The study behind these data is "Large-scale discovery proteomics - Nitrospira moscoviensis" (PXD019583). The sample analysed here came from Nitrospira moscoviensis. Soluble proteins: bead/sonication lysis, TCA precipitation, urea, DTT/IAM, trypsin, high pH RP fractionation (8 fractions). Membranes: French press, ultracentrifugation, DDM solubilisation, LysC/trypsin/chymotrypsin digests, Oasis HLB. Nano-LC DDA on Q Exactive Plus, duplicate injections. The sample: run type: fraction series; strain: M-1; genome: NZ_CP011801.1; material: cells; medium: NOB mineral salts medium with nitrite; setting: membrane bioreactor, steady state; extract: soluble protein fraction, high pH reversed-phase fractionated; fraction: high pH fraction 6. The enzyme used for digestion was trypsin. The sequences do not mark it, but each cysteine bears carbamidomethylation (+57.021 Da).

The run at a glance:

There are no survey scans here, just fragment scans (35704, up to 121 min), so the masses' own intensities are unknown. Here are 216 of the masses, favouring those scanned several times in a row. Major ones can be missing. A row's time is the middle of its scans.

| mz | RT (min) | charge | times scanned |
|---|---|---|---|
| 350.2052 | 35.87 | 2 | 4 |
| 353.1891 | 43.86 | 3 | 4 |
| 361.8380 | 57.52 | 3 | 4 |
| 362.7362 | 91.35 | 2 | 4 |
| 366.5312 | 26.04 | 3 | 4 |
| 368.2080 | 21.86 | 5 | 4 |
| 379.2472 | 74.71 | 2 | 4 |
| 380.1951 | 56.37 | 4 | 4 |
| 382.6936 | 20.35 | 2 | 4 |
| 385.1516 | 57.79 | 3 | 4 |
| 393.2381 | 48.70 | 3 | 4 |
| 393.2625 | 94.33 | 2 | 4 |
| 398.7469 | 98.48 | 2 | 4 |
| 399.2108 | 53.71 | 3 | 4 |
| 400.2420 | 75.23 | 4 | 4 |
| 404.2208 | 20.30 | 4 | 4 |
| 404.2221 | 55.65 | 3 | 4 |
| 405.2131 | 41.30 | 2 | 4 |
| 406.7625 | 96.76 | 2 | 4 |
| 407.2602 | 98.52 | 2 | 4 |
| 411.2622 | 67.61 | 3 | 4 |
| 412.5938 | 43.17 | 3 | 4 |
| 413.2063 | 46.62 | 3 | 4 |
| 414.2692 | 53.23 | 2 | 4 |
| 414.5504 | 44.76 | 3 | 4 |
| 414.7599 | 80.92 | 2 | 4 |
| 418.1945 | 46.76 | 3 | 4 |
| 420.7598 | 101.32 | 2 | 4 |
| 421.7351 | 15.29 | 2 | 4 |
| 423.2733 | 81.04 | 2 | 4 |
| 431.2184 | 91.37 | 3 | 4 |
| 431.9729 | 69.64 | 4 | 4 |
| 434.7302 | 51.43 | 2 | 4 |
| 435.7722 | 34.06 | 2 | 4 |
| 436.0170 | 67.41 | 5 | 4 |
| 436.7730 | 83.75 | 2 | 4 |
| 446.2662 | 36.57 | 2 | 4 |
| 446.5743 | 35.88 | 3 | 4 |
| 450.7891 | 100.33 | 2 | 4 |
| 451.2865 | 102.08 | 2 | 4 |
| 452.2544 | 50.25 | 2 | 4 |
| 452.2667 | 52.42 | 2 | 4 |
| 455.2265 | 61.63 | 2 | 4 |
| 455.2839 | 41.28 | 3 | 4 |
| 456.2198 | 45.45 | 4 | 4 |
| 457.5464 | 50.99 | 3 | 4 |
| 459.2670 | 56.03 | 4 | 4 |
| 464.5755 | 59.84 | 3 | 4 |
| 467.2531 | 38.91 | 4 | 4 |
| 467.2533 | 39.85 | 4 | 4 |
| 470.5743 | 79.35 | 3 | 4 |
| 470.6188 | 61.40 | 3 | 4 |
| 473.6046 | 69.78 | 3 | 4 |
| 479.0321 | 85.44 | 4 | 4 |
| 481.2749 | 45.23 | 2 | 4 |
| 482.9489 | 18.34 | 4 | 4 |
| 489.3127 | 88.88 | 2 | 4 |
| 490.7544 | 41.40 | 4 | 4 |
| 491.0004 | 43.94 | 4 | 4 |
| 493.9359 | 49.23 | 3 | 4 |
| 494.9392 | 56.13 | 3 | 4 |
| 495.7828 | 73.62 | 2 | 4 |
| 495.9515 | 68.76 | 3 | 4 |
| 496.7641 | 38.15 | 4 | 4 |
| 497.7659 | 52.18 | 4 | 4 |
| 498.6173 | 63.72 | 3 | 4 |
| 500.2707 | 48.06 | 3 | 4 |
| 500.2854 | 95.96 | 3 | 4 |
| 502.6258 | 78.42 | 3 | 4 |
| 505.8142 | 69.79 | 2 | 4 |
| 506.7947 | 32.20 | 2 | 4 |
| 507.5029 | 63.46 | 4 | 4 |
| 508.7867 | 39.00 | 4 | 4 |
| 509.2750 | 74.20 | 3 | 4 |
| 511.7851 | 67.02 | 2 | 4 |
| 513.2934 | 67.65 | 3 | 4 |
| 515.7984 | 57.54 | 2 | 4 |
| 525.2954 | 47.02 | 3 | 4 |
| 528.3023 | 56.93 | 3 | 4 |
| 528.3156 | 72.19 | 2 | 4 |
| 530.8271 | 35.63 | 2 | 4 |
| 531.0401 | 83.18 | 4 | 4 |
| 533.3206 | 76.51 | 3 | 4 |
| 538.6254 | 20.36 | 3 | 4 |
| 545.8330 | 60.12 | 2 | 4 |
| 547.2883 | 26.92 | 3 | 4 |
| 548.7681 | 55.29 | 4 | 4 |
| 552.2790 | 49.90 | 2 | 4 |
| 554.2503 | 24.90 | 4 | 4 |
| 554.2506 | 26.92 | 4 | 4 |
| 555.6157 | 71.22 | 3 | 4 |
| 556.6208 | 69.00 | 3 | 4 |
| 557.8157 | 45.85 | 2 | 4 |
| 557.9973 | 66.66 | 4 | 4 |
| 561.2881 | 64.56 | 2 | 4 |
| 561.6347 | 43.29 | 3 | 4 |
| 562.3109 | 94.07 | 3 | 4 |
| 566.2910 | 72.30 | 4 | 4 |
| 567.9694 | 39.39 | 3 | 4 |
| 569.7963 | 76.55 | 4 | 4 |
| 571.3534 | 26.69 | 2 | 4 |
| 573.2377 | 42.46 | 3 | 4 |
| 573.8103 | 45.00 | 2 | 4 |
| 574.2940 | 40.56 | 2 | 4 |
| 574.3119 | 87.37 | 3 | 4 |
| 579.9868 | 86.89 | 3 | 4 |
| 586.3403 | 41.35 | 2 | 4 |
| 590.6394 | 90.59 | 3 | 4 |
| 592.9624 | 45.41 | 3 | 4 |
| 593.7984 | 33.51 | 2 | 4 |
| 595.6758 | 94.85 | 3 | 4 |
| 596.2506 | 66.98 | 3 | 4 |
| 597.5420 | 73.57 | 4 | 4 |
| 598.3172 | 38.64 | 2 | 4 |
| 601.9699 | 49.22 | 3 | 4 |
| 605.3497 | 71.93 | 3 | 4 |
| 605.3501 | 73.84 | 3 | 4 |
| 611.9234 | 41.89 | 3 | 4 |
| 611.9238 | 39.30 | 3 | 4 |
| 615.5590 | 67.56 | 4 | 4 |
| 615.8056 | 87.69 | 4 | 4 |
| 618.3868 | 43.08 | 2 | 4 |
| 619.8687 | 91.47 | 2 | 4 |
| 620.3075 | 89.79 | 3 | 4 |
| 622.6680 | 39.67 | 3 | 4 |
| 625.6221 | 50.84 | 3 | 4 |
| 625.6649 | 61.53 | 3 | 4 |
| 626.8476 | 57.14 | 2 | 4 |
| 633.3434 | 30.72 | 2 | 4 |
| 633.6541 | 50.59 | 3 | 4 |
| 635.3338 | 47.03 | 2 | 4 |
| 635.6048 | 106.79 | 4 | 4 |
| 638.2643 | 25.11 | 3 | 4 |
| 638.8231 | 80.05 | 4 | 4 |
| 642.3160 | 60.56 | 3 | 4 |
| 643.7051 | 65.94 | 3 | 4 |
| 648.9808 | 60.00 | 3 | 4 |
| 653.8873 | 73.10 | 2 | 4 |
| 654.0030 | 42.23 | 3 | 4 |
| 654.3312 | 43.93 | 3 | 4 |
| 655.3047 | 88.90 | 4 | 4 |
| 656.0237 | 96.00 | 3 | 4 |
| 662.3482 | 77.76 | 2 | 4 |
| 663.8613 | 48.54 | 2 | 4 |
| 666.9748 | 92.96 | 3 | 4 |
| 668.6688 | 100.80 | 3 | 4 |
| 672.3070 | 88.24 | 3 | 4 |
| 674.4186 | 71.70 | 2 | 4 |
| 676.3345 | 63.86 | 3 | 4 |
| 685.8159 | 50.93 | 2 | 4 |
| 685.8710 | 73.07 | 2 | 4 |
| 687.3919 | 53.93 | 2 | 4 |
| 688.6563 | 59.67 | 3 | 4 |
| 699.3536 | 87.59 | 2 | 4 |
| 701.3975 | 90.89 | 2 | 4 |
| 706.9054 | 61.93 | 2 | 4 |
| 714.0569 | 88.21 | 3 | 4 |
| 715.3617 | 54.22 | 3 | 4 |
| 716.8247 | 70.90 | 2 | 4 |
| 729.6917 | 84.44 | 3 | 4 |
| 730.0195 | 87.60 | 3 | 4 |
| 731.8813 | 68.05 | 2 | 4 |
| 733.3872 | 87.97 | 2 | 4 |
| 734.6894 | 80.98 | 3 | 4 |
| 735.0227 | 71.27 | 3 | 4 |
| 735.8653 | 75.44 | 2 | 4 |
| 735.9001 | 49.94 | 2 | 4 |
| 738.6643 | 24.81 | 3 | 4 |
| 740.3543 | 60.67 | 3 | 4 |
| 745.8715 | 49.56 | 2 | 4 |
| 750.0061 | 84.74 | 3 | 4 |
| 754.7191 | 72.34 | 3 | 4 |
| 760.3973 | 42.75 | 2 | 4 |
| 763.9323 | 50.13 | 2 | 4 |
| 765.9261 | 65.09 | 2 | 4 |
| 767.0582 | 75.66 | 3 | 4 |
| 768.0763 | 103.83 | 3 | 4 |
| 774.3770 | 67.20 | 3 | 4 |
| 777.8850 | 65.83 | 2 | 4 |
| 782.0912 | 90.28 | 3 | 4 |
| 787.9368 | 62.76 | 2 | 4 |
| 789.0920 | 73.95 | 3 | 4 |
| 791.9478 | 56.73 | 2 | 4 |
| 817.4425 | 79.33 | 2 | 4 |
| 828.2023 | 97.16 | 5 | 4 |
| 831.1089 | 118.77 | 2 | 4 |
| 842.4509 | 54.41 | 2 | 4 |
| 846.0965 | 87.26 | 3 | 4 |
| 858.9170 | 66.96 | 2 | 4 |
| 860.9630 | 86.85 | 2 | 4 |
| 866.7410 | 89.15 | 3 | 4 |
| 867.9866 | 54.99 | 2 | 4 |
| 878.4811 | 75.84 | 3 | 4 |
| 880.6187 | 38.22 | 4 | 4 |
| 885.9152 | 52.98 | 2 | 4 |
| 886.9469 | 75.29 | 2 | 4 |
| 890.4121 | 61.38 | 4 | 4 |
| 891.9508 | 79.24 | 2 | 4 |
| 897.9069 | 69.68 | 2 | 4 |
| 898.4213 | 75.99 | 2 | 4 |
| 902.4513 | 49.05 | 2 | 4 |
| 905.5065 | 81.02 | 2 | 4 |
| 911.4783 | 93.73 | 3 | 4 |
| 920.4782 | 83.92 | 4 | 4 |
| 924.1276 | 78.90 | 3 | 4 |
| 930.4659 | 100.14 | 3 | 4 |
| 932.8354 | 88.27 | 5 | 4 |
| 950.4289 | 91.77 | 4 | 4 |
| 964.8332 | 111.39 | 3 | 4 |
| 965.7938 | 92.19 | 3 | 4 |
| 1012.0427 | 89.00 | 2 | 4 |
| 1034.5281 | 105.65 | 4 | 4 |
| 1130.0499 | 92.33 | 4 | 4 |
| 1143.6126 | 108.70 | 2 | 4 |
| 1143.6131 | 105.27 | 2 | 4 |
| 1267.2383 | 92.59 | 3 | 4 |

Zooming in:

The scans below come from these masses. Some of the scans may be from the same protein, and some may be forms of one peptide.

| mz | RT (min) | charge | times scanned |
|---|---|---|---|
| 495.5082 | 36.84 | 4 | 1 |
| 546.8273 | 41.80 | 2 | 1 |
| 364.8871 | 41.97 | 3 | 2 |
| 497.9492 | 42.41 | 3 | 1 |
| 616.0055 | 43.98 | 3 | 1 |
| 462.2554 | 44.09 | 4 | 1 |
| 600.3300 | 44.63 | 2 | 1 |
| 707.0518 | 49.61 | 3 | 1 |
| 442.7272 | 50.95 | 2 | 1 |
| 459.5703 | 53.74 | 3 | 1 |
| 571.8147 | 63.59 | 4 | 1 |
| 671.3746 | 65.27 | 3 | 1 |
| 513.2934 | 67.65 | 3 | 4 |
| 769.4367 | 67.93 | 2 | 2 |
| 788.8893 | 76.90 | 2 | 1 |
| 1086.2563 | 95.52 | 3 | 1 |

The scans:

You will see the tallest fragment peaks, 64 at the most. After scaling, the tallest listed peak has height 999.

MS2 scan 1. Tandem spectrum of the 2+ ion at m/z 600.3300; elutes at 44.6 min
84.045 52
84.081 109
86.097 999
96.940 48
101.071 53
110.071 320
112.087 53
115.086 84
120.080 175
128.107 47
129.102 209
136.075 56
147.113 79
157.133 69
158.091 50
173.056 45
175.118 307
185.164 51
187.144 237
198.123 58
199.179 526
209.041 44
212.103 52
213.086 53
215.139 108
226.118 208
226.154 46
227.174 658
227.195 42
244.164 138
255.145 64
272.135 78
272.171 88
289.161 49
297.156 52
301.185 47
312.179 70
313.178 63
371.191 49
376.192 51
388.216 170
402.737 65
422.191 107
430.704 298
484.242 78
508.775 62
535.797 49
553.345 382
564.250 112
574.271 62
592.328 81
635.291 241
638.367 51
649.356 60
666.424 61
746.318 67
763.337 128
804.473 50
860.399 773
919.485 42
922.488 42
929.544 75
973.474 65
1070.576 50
Ion assignments: {"y1 +R": 175.118, "y2 +N": 289.161, "y3 +S": 376.192, "y5 +GM": 564.250, "y6 +A": 635.291, "y7 +Q": 763.337, "y8 +P": 860.399, "y8 2+": 430.704, "y9 +I": 973.474, "b2 +IL": 227.174, "y1-NH3": 158.091, "y2-NH3": 272.135, "y7-NH3": 746.318, "y8-NH3 2+": 422.191, "a2": 199.179, "int PQ-CO": 198.123, "int PQ": 226.118, "int PQA": 297.156, "imm. Q-NH3": 84.045, "imm. L/I": 86.097, "imm. Q": 101.071, "imm. R-NH3": 112.087}
Candidate: ILIPQAGMSNR, probability 0.99

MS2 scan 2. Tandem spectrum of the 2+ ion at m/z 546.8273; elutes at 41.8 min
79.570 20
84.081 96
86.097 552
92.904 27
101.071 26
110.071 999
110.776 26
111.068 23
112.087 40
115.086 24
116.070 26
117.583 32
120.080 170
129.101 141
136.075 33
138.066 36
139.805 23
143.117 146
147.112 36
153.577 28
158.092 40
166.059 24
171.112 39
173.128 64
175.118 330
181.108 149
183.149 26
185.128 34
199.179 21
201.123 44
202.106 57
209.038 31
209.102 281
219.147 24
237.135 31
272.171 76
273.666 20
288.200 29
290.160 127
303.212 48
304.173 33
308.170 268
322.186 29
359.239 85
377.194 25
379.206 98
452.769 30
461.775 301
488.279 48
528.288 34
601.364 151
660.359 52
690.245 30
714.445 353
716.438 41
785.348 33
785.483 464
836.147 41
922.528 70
Ion assignments: {"y1 +R": 175.118, "y2 +L": 288.200, "y3 +A": 359.239, "y4 +E": 488.279, "y5 +I": 601.364, "y6 +L": 714.445, "y7 +A": 785.483, "y8 2+ +H": 461.775, "b2 +AV": 171.112, "b3 +H": 308.170, "b4 +A": 379.206, "y1-NH3": 158.092, "y8-H2O 2+": 452.769, "b3-H2O": 290.160, "a2": 143.117, "int HA-CO": 181.108, "int AL": 185.128, "int HA": 209.102, "int VH": 237.135, "int HAL": 322.186, "imm. L/I": 86.097, "imm. H": 110.071, "imm. R-NH3": 112.087}
Candidate: AVHALIEALR, probability 0.99

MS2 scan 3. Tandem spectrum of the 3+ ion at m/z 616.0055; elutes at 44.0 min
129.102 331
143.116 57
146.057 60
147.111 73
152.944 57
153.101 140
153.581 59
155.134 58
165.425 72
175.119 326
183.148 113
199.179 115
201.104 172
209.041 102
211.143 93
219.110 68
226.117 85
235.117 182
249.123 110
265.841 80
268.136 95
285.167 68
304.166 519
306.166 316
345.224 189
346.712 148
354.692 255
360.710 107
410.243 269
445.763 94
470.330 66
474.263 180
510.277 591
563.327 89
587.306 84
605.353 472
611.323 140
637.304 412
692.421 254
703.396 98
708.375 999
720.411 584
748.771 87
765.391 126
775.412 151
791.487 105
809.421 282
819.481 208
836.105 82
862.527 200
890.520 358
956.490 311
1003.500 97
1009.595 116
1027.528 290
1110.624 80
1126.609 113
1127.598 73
Ion assignments: {"y1 +R": 175.119, "y3 +GI": 345.224, "y4 +E": 474.263, "y5 +H": 611.323, "y5 2+": 306.166, "y6 +P": 708.375, "y6 2+": 354.692, "y7 +T": 809.421, "y8 +F": 956.490, "y9 +A": 1027.528, "y10 +V": 1126.609, "b2 +QR": 285.167, "b5 +PGA": 510.277, "b6 2+ +P": 304.166, "b7 +I": 720.411, "b7 2+": 360.710, "b8 +V": 819.481, "b8 2+": 410.243, "b9 +A": 890.520, "b9 2+": 445.763, "b2-NH3": 268.136, "b7-NH3": 703.396, "a7": 692.421, "a8": 791.487, "a9": 862.527, "int PI-CO": 183.148, "int PI": 211.143, "int AF": 219.110, "int PGA": 226.117, "int PH": 235.117, "int FT": 249.123}
Candidate: QRPGAPIVAFTPHEGIR, probability 0.99

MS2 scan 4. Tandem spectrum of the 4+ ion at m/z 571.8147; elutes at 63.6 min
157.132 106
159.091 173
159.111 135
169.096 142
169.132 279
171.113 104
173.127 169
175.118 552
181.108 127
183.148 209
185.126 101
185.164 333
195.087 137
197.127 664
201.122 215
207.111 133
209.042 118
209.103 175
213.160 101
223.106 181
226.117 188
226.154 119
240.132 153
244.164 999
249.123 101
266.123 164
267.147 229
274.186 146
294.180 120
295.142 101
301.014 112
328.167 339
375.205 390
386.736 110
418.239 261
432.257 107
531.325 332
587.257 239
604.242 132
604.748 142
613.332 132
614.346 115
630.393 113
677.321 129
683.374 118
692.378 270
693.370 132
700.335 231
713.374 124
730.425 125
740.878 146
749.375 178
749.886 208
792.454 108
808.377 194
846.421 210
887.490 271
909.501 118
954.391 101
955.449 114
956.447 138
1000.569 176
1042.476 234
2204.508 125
Ion assignments: {"y1 +R": 175.118, "y3 +KD": 418.239, "y4 +L": 531.325, "y5 +V": 630.393, "y7 2+ +AA": 386.736, "y8 +D": 887.490, "y9 +L": 1000.569, "y14 2+": 792.454, "b5": 587.257, "b6 +I": 700.335, "a2": 223.106}
Candidate: SYHQAILEVNKLDAAVLKDR isolated at M+1, probability 0.90

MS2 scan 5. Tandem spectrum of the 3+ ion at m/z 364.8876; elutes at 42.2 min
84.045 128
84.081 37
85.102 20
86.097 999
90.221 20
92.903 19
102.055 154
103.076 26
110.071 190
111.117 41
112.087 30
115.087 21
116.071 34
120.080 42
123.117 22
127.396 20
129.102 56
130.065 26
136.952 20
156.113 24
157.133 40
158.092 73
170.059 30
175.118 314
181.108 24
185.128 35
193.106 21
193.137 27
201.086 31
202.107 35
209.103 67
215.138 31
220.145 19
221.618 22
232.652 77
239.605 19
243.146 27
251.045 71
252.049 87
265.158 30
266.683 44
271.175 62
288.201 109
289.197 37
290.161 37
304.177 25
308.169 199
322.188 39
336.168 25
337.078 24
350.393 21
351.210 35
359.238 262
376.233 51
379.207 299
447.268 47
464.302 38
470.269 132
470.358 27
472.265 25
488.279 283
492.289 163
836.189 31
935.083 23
Same neutral mass as scan 2, in a different charge state and at about the same time. The peaks in common include that scan's b3, b4, y1, y2, y3 and y4.
Ion assignments: {"y1 +R": 175.118, "y2 +L": 288.201, "y3 +A": 359.238, "y4 +E": 488.279, "b3 +AVH": 308.169, "b4 +A": 379.207, "b5 +L": 492.289, "y1-NH3": 158.092, "y2-NH3": 271.175, "y4-H2O": 470.269, "b3-H2O": 290.161, "a4": 351.210, "int AL-CO": 157.133, "int HA-CO": 181.108, "int AL": 185.128, "int EA": 201.086, "int HA": 209.103, "int HAL": 322.188, "imm. E-H2O": 84.045, "imm. L/I": 86.097, "imm. E": 102.055, "imm. H": 110.071, "imm. R-NH3": 112.087}
Candidate: AVHALIEALR, probability 0.99

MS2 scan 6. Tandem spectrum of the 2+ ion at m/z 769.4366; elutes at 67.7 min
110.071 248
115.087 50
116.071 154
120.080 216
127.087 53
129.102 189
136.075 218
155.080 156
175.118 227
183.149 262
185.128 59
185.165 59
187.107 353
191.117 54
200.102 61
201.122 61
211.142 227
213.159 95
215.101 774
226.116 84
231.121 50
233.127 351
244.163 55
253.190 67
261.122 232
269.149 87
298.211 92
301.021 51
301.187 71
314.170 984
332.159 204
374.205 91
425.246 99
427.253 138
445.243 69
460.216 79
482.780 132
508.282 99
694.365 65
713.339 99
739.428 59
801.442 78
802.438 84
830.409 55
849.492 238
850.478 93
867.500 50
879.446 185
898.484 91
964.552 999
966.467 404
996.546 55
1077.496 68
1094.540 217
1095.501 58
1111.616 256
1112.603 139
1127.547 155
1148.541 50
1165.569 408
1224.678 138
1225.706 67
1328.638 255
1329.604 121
Ion assignments: {"y1 +P": 116.071, "y2 +K": 244.163, "y7": 867.500, "y8 +P": 964.552, "y8 2+": 482.780, "y9 +F": 1111.616, "b2 +DV": 215.101, "b3 +V": 314.170, "b4 +L": 427.253, "y7-H2O": 849.492, "y7-NH3": 850.478, "y7-H2O 2+": 425.246, "a2": 187.107, "int VL-CO": 185.165, "int VL": 213.159, "int PQ": 226.116, "imm. F": 120.080}
Candidate: DVVLFPQLRPEKP, probability 0.99
Another precursor seems to contribute: LPYAQSGQWGYLR, 2+, precursor 769.89. Ions: y1 175.118, b2 211.142, b3 374.205, b4 445.243, y4 508.282, y5 694.365, y7 879.446, y10 1165.569, y11 1328.638

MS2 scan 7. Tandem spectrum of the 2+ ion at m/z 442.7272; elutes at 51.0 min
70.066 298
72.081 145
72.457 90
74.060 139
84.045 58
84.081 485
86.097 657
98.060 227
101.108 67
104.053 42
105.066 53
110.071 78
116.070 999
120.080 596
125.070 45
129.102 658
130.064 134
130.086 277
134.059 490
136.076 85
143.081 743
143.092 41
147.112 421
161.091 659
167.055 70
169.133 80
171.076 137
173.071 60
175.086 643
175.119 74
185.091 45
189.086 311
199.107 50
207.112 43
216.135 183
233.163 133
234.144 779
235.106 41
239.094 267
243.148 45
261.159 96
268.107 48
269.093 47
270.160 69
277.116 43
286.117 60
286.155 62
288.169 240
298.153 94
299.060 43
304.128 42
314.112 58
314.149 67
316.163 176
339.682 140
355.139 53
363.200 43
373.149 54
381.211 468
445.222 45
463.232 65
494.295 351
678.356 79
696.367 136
Ion assignments: {"y1 +K": 147.112, "y2 +S": 234.144, "y3 +F": 381.211, "b2 +IF": 261.159, "y1-H2O": 129.102, "y1-NH3": 130.086, "y2-H2O": 216.135, "y3-H2O": 363.200, "b2-H2O": 243.148, "a2": 233.163, "imm. E-H2O": 84.045, "imm. K-NH3": 84.081, "imm. L/I": 86.097, "imm. K": 101.108, "imm. F": 120.080}
Candidate: IFNEFSK, probability 0.85

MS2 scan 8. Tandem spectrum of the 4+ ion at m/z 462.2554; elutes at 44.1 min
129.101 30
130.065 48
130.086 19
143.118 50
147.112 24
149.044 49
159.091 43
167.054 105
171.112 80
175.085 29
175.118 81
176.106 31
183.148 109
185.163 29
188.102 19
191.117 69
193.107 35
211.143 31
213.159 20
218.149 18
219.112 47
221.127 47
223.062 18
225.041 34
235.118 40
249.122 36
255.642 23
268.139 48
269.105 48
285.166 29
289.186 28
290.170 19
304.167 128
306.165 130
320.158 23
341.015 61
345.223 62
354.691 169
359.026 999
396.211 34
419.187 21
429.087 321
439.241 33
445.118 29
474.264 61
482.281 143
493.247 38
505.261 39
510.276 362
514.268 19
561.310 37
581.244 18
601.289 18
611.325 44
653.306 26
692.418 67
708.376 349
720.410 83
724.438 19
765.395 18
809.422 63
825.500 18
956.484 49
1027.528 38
Same neutral mass as scan 3, at another charge and at about the same time. Shared peaks include scan 3's y4, y5, y5 2+, y6, y6 2+, y7, y8 and y9.
Ion assignments: {"y1 +R": 175.118, "y3 +GI": 345.223, "y4 +E": 474.264, "y5 +H": 611.325, "y5 2+": 306.165, "y6 +P": 708.376, "y6 2+": 354.691, "y7 +T": 809.422, "y8 +F": 956.484, "y9 +A": 1027.528, "y9 2+": 514.268, "b2 +QR": 285.166, "b4 +PG": 439.241, "b5 +A": 510.276, "b5 2+": 255.642, "b6 2+ +P": 304.167, "b7 +I": 720.410, "y7-H2O 2+": 396.211, "y9-H2O 2+": 505.261, "b2-NH3": 268.139, "b5-NH3": 493.247, "b11-NH3 2+": 561.310, "a5": 482.281, "a7": 692.418, "int AFT": 320.158}
Candidate: QRPGAPIVAFTPHEGIR, probability 0.99

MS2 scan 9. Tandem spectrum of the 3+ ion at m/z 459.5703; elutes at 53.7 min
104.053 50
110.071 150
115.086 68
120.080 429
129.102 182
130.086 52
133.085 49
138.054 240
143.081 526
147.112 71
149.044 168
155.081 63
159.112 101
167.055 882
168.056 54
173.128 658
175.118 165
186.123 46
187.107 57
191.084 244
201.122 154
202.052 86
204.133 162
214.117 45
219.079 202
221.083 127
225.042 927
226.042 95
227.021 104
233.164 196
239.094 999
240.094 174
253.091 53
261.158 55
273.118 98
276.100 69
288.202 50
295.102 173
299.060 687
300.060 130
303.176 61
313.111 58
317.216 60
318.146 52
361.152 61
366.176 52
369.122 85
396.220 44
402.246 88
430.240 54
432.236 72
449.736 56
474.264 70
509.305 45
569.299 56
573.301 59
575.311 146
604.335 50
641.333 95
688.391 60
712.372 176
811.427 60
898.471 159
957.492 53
Ion assignments: {"y1 +R": 175.118, "y2 +L": 288.202, "y5 +SHE": 641.333, "y6 +A": 712.372, "y8 +SV": 898.471, "y8 2+": 449.736, "b2 +SM": 219.079, "a2": 191.084, "imm. M": 104.053, "imm. H": 110.071, "imm. F": 120.080}
Candidate: SMFISVASHELR, probability 0.99
Another precursor seems to contribute: AAAM[Oxidation]VLIITGNVGK, 3+, precursor 458.60. Ions: b2 143.081, y1 147.112, y2 204.133, b3 214.117, b4 361.152, y5 474.264, b6 573.301, y6 575.311, y7 688.391

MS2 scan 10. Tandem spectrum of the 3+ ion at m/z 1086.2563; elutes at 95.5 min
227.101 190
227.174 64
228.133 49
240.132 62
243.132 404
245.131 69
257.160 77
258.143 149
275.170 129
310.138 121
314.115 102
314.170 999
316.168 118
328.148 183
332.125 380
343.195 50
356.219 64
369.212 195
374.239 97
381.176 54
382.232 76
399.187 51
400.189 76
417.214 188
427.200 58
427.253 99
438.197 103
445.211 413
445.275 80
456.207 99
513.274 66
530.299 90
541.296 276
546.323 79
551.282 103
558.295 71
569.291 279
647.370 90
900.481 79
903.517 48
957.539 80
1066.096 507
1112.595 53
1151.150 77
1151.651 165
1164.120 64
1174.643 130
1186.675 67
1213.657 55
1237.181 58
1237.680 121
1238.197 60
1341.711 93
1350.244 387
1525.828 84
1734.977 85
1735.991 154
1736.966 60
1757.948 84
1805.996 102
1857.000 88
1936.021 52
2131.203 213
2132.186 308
Ion assignments: {"y2 +QK": 275.170, "y3 +V": 374.239, "y4 +A": 445.275, "y5 +T": 546.323, "y6 +T": 647.370, "y11": 1174.643, "y16": 1734.977, "y17 2+ +A": 903.517, "y20 +PVE": 2131.203, "y20 2+": 1066.096, "y22 2+ +GL": 1151.150, "y23 2+ +A": 1186.675, "y24 2+ +T": 1237.181, "y26 2+ +PE": 1350.244, "b2 +IE": 243.132, "b3 +A": 314.170, "b4 +M": 445.211, "b5 +L": 558.295, "y2-H2O": 257.160, "y2-NH3": 258.143, "y10-H2O 2+": 530.299, "y26-NH3 2+": 1341.711, "b4-H2O": 427.200, "a4": 417.214, "int PE": 227.101, "int VQ": 228.133, "int ML": 245.131, "int PET-H2O": 310.138, "int EAM-H2O": 314.115, "int AML": 316.168, "int PET": 328.148, "int EAM": 332.125, "int TAGL": 343.195, "int PETA": 399.187, "int PETAG": 456.207, "int PETAGL": 569.291, "y22 2+ isotope": 1151.651, "y24 2+ isotope": 1237.680, "y16 isotope": 1735.991}
Candidate: IEAMLPETAGLPVEAPRPPLPPFSVTTAVQK, probability 0.99

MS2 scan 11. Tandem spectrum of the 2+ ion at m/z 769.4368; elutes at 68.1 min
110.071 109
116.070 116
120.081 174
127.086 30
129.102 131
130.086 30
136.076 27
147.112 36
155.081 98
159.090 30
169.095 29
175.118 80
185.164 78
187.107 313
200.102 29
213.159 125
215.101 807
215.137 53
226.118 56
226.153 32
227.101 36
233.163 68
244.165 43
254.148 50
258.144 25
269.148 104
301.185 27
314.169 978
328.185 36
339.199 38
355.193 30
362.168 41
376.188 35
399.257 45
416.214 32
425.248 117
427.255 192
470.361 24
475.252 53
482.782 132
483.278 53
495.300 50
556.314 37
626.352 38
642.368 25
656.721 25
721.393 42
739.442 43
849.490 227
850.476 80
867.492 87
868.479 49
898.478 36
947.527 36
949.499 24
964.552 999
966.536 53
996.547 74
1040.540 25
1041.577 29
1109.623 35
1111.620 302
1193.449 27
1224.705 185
The same precursor as scan 6 and at about the same time. Recurring here: scan 6's b2, b3, b4, y1, y2, y8, y8 2+ and y9.
Ion assignments: {"y1 +P": 116.070, "y2 +K": 244.165, "y6": 739.442, "y8 +PQ": 964.552, "y8 2+": 482.782, "y9 +F": 1111.620, "y9 2+": 556.314, "y10 +L": 1224.705, "b2 +DV": 215.101, "b3 +V": 314.169, "b4 +L": 427.255, "y2-H2O": 226.153, "y3-H2O": 355.193, "y7-H2O": 849.490, "y7-NH3": 850.476, "y7-H2O 2+": 425.248, "y8-NH3": 947.527, "a2": 187.107, "a4": 399.257, "int VL-CO": 185.164, "int VL": 213.159, "int PQ": 226.118, "int PE": 227.101, "int EK": 258.144, "int PQL": 339.199, "int PQLR": 495.300, "int PQLRPE": 721.393, "imm. F": 120.081}
Candidate: DVVLFPQLRPEKP, probability 0.99

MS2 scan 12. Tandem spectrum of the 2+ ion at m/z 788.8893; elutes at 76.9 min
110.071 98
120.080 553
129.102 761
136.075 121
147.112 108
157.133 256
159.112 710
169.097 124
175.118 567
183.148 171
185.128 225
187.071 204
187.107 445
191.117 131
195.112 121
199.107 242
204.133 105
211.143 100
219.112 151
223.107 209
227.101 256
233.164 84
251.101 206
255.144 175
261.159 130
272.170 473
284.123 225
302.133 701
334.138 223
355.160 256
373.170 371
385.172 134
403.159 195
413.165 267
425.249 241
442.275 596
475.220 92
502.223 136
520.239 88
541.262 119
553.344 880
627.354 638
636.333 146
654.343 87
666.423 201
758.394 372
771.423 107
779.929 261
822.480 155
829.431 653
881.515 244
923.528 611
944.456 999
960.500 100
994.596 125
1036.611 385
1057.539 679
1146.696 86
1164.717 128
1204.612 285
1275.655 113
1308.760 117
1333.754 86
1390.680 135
Ion assignments: {"y1 +R": 175.118, "y4 +PAV": 442.275, "y6 +GQ": 627.354, "y7 +M": 758.394, "y8 +A": 829.431, "y9 +D": 944.456, "y10 +I": 1057.539, "y11 +F": 1204.612, "y12 +A": 1275.655, "y13 +D": 1390.680, "b2 +SV": 187.107, "b3 +D": 302.133, "b4 +A": 373.170, "b5 +F": 520.239, "y4-NH3": 425.249, "b2-H2O": 169.097, "b3-H2O": 284.123, "b4-H2O": 355.160, "b5-H2O": 502.223, "a2": 159.112, "int DA": 187.071, "int AF-CO": 191.117, "int AF": 219.112, "int FI-CO": 233.164, "int FI": 261.159, "int DAF": 334.138, "imm. F": 120.080}
Candidate: SVDAFIDAMGQPAVR, probability 0.99

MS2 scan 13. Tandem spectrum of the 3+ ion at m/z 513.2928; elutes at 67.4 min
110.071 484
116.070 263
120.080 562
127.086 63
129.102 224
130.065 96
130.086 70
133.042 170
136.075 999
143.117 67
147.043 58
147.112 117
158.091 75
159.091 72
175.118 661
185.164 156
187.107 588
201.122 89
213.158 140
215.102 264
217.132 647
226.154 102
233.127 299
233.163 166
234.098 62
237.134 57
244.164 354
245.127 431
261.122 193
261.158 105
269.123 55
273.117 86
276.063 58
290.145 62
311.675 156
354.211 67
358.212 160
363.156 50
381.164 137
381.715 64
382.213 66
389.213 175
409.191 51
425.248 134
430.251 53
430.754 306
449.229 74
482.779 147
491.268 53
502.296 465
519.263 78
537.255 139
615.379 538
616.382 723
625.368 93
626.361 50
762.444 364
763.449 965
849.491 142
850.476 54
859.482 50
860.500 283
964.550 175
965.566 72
The same neutral mass as scan 6, at another charge and at about the same time. Recurring here: that scan's b2, y1, y2, y8 and y8 2+.
Ion assignments: {"y1 +P": 116.070, "y2 +K": 244.164, "y3 2+ +E": 187.107, "y5 +RP": 626.361, "y8 +PQL": 964.550, "y8 2+": 482.779, "b2 +DV": 215.102, "y2-H2O": 226.154, "y7-H2O": 849.491, "y7-NH3": 850.476, "y7-H2O 2+": 425.248, "imm. F": 120.080}
Candidate: DVVLFPQLRPEKP, probability 0.99
Another precursor seems to contribute: YPFLLVDR, 2+, precursor 511.79. Ions: y1 175.118, b2 261.122, y2 290.145, y3 389.213, y4 502.296, y5 615.379, y6 762.444

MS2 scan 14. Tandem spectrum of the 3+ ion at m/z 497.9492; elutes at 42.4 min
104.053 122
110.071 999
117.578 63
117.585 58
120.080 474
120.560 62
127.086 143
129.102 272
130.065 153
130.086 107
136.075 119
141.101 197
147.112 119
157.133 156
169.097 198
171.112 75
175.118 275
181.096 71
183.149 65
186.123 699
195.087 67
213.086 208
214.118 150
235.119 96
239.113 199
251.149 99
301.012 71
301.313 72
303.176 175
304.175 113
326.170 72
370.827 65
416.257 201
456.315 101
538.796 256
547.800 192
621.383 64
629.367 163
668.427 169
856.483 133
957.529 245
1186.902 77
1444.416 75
Ion assignments: {"y1 +R": 175.118, "y2 +Q": 303.176, "y3 +I": 416.257, "y5 +NV": 629.367, "y7 +NL": 856.483, "y8 +T": 957.529, "y9 2+ +H": 547.800, "b2 +NV": 214.118, "b10 2+": 538.796, "a2": 186.123, "int VA": 171.112, "int HT": 239.113, "int IH": 251.149, "imm. H": 110.071}
Candidate: NVAIHTNLNVIQR, probability 0.99

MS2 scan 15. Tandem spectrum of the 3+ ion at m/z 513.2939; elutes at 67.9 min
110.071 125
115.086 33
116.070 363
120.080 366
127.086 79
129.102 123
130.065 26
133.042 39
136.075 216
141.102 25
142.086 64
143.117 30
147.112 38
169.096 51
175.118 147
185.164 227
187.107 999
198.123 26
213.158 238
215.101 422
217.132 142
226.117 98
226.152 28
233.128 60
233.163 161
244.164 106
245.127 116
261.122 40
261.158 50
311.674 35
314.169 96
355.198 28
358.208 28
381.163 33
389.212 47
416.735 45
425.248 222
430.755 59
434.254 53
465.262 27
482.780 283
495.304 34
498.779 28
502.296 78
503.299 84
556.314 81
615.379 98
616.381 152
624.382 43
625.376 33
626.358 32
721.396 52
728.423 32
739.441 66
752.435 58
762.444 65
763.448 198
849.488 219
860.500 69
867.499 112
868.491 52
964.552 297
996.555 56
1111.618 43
The same neutral mass as scan 11, in a different charge state and at about the same time. Recurring here: scan 11's b3, y1, y2, y6, y8, y8 2+, y9 and y9 2+.
Ion assignments: {"y1 +P": 116.070, "y2 +K": 244.164, "y3 2+ +E": 187.107, "y5 +RP": 626.358, "y6 +L": 739.441, "y7 +Q": 867.499, "y7 2+": 434.254, "y8 +P": 964.552, "y8 2+": 482.780, "y9 +F": 1111.618, "y9 2+": 556.314, "b2 +DV": 215.101, "b3 +V": 314.169, "y2-H2O": 226.152, "y3-H2O": 355.198, "y7-H2O": 849.488, "y7-H2O 2+": 425.248, "int VL-CO": 185.164, "int PQ-CO": 198.123, "int VL": 213.158, "int FP-CO": 217.132, "int PQ": 226.117, "int LF-CO": 233.163, "int FP": 245.127, "int LF": 261.158, "int LFP": 358.208, "int PQLR": 495.304, "int PQLRPE": 721.396, "imm. F": 120.080}
Candidate: DVVLFPQLRPEKP, probability 0.99
Another precursor seems to contribute: YPFLLVDR, 2+, precursor 511.79. Ions: y1 175.118, b2 261.122, y3 389.212, y4 502.296, y5 615.379, y6 762.444

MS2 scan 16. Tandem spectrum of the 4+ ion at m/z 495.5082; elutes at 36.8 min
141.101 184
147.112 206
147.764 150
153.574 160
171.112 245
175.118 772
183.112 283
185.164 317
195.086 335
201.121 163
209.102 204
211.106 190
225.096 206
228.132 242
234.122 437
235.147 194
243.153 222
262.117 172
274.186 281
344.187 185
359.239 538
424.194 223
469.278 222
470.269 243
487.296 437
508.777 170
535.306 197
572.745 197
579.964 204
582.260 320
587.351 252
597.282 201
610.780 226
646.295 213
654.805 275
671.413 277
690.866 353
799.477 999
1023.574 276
Ion assignments: {"y1 +R": 175.118, "y3 +AI": 359.239, "y4 +Q": 487.296, "y6 +AI": 671.413, "y8 +GA": 799.477, "y10 +SH": 1023.574, "y14 2+": 690.866, "b2 +LN": 228.132, "b13 2+": 654.805, "y4-NH3": 470.269, "b2-NH3": 211.106, "b5-NH3": 582.260, "b12-NH3 2+": 610.780, "b13-NH3 2+": 646.295, "int HG": 195.086, "int SH": 225.096, "int NF-CO": 234.122, "int NF": 262.117, "int HGTQ": 424.194}
Candidate: LNFSHGTQASHGAAIQAIR, probability 0.90

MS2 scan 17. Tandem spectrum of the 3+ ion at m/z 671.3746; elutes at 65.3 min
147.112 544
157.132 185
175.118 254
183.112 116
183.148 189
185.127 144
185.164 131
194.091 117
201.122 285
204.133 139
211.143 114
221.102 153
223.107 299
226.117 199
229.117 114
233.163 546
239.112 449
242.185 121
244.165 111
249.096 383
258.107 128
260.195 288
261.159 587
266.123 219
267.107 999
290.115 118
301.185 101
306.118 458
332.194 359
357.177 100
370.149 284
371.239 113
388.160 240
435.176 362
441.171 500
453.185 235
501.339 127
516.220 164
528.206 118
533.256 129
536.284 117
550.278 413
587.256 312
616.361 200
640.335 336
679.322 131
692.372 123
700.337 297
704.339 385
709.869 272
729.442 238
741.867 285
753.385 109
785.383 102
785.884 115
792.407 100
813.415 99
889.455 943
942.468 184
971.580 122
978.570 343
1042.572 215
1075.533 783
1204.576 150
Ion assignments: {"y1 +K": 147.112, "y2 +L": 260.195, "y5 +AAV": 501.339, "y6 +D": 616.361, "y7 +L": 729.442, "y9 +NK": 971.580, "b3 +SYH": 388.160, "b4 +Q": 516.220, "b5 +A": 587.256, "b6 +I": 700.337, "b7 +L": 813.415, "b8 +E": 942.468, "y2-H2O": 242.185, "b3-H2O": 370.149, "a2": 223.107, "int DAA": 258.107, "int DAAV": 357.177}
Candidate: SYHQAILEVNKLDAAVLK, probability 0.99
Another precursor seems to contribute: HEWPIEPFMR, 2+, precursor 671.32. Ions: y1 175.118, b2 267.107, b3 453.185, y4 550.278, y5 679.322, y6 792.407, y7 889.455, y8 1075.533, y9 1204.576

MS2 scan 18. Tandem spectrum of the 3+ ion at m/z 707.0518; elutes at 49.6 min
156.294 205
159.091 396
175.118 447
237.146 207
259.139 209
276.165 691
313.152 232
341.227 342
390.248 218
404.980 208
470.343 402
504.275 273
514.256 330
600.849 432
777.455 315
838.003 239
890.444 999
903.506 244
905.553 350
Ion assignments: {"y1 +R": 175.118, "y2 +T": 276.165, "y4 +VE": 504.275, "y8": 890.444, "y9 2+ +H": 514.256, "b3 +ALR": 341.227, "b7": 777.455, "b8 +K": 905.553, "y2-NH3": 259.139, "imm. W": 159.091}
Candidate: ALRPLPEKWHGLTDVETR isolated at M+1, probability 0.90

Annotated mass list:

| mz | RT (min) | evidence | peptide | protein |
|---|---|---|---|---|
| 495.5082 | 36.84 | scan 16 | LNFSHGTQASHGAAIQAIR | pyk |
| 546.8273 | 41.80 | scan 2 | AVHALIEALR | HEAT repeat domain-containing protein (A0A0K2GIV6) |
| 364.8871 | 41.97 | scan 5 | AVHALIEALR | HEAT repeat domain-containing protein (A0A0K2GIV6) |
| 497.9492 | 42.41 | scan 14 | NVAIHTNLNVIQR | histidine kinase (A0A0K2GEB0) |
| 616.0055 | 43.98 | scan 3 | QRPGAPIVAFTPHEGIR | pyk |
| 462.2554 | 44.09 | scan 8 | QRPGAPIVAFTPHEGIR | pyk |
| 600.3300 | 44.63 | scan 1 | ILIPQAGMSNR | histidine kinase (A0A0K2GEB0) |
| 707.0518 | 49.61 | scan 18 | ALRPLPEKWHGLTDVETR isolated at M+1 | lysU |
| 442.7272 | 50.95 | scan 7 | IFNEFSK | histidine kinase (A0A0K2GEB0) |
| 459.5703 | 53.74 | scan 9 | SMFISVASHELR | histidine kinase (A0A0K2GEB0) |
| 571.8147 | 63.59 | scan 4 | SYHQAILEVNKLDAAVLKDR isolated at M+1 | lysU |
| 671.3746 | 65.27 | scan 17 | SYHQAILEVNKLDAAVLK | lysU |
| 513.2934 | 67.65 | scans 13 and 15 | DVVLFPQLRPEKP | lysU |
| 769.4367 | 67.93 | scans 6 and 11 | DVVLFPQLRPEKP | lysU |
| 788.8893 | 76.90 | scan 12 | SVDAFIDAMGQPAVR | HEAT repeat domain-containing protein (A0A0K2GIV6) |
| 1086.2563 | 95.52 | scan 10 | IEAMLPETAGLPVEAPRPPLPPFSVTTAVQK | 50S ribosomal protein L21 (A0A0K2G9U1) |

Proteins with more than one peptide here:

- Scans 1, 7, 9 and 14: 4 peptides of histidine kinase (NITMOv2_2894, A0A0K2GEB0). These scans cover residues 167-177, 321-333, 539-550 and 708-714 of its 780 residues.
- Scans 2, 5 and 12: 2 peptides of HEAT repeat domain-containing protein (NITMOv2_4497, A0A0K2GIV6). These scans cover residues 35-44 and 161-175 of its 365 residues.
- Scans 3, 8 and 16: 2 peptides of Pyruvate kinase (pyk, A0A0K2GJ54). These scans cover residues 47-65 and 414-430 of its 496 residues.
- Scans 4, 6, 11, 13, 15, 17 and 18: 4 peptides of Lysine--tRNA ligase (lysU, A0A0K2GCL3). These scans cover residues 138-155, 317-336 and 482-494 of its 494 residues.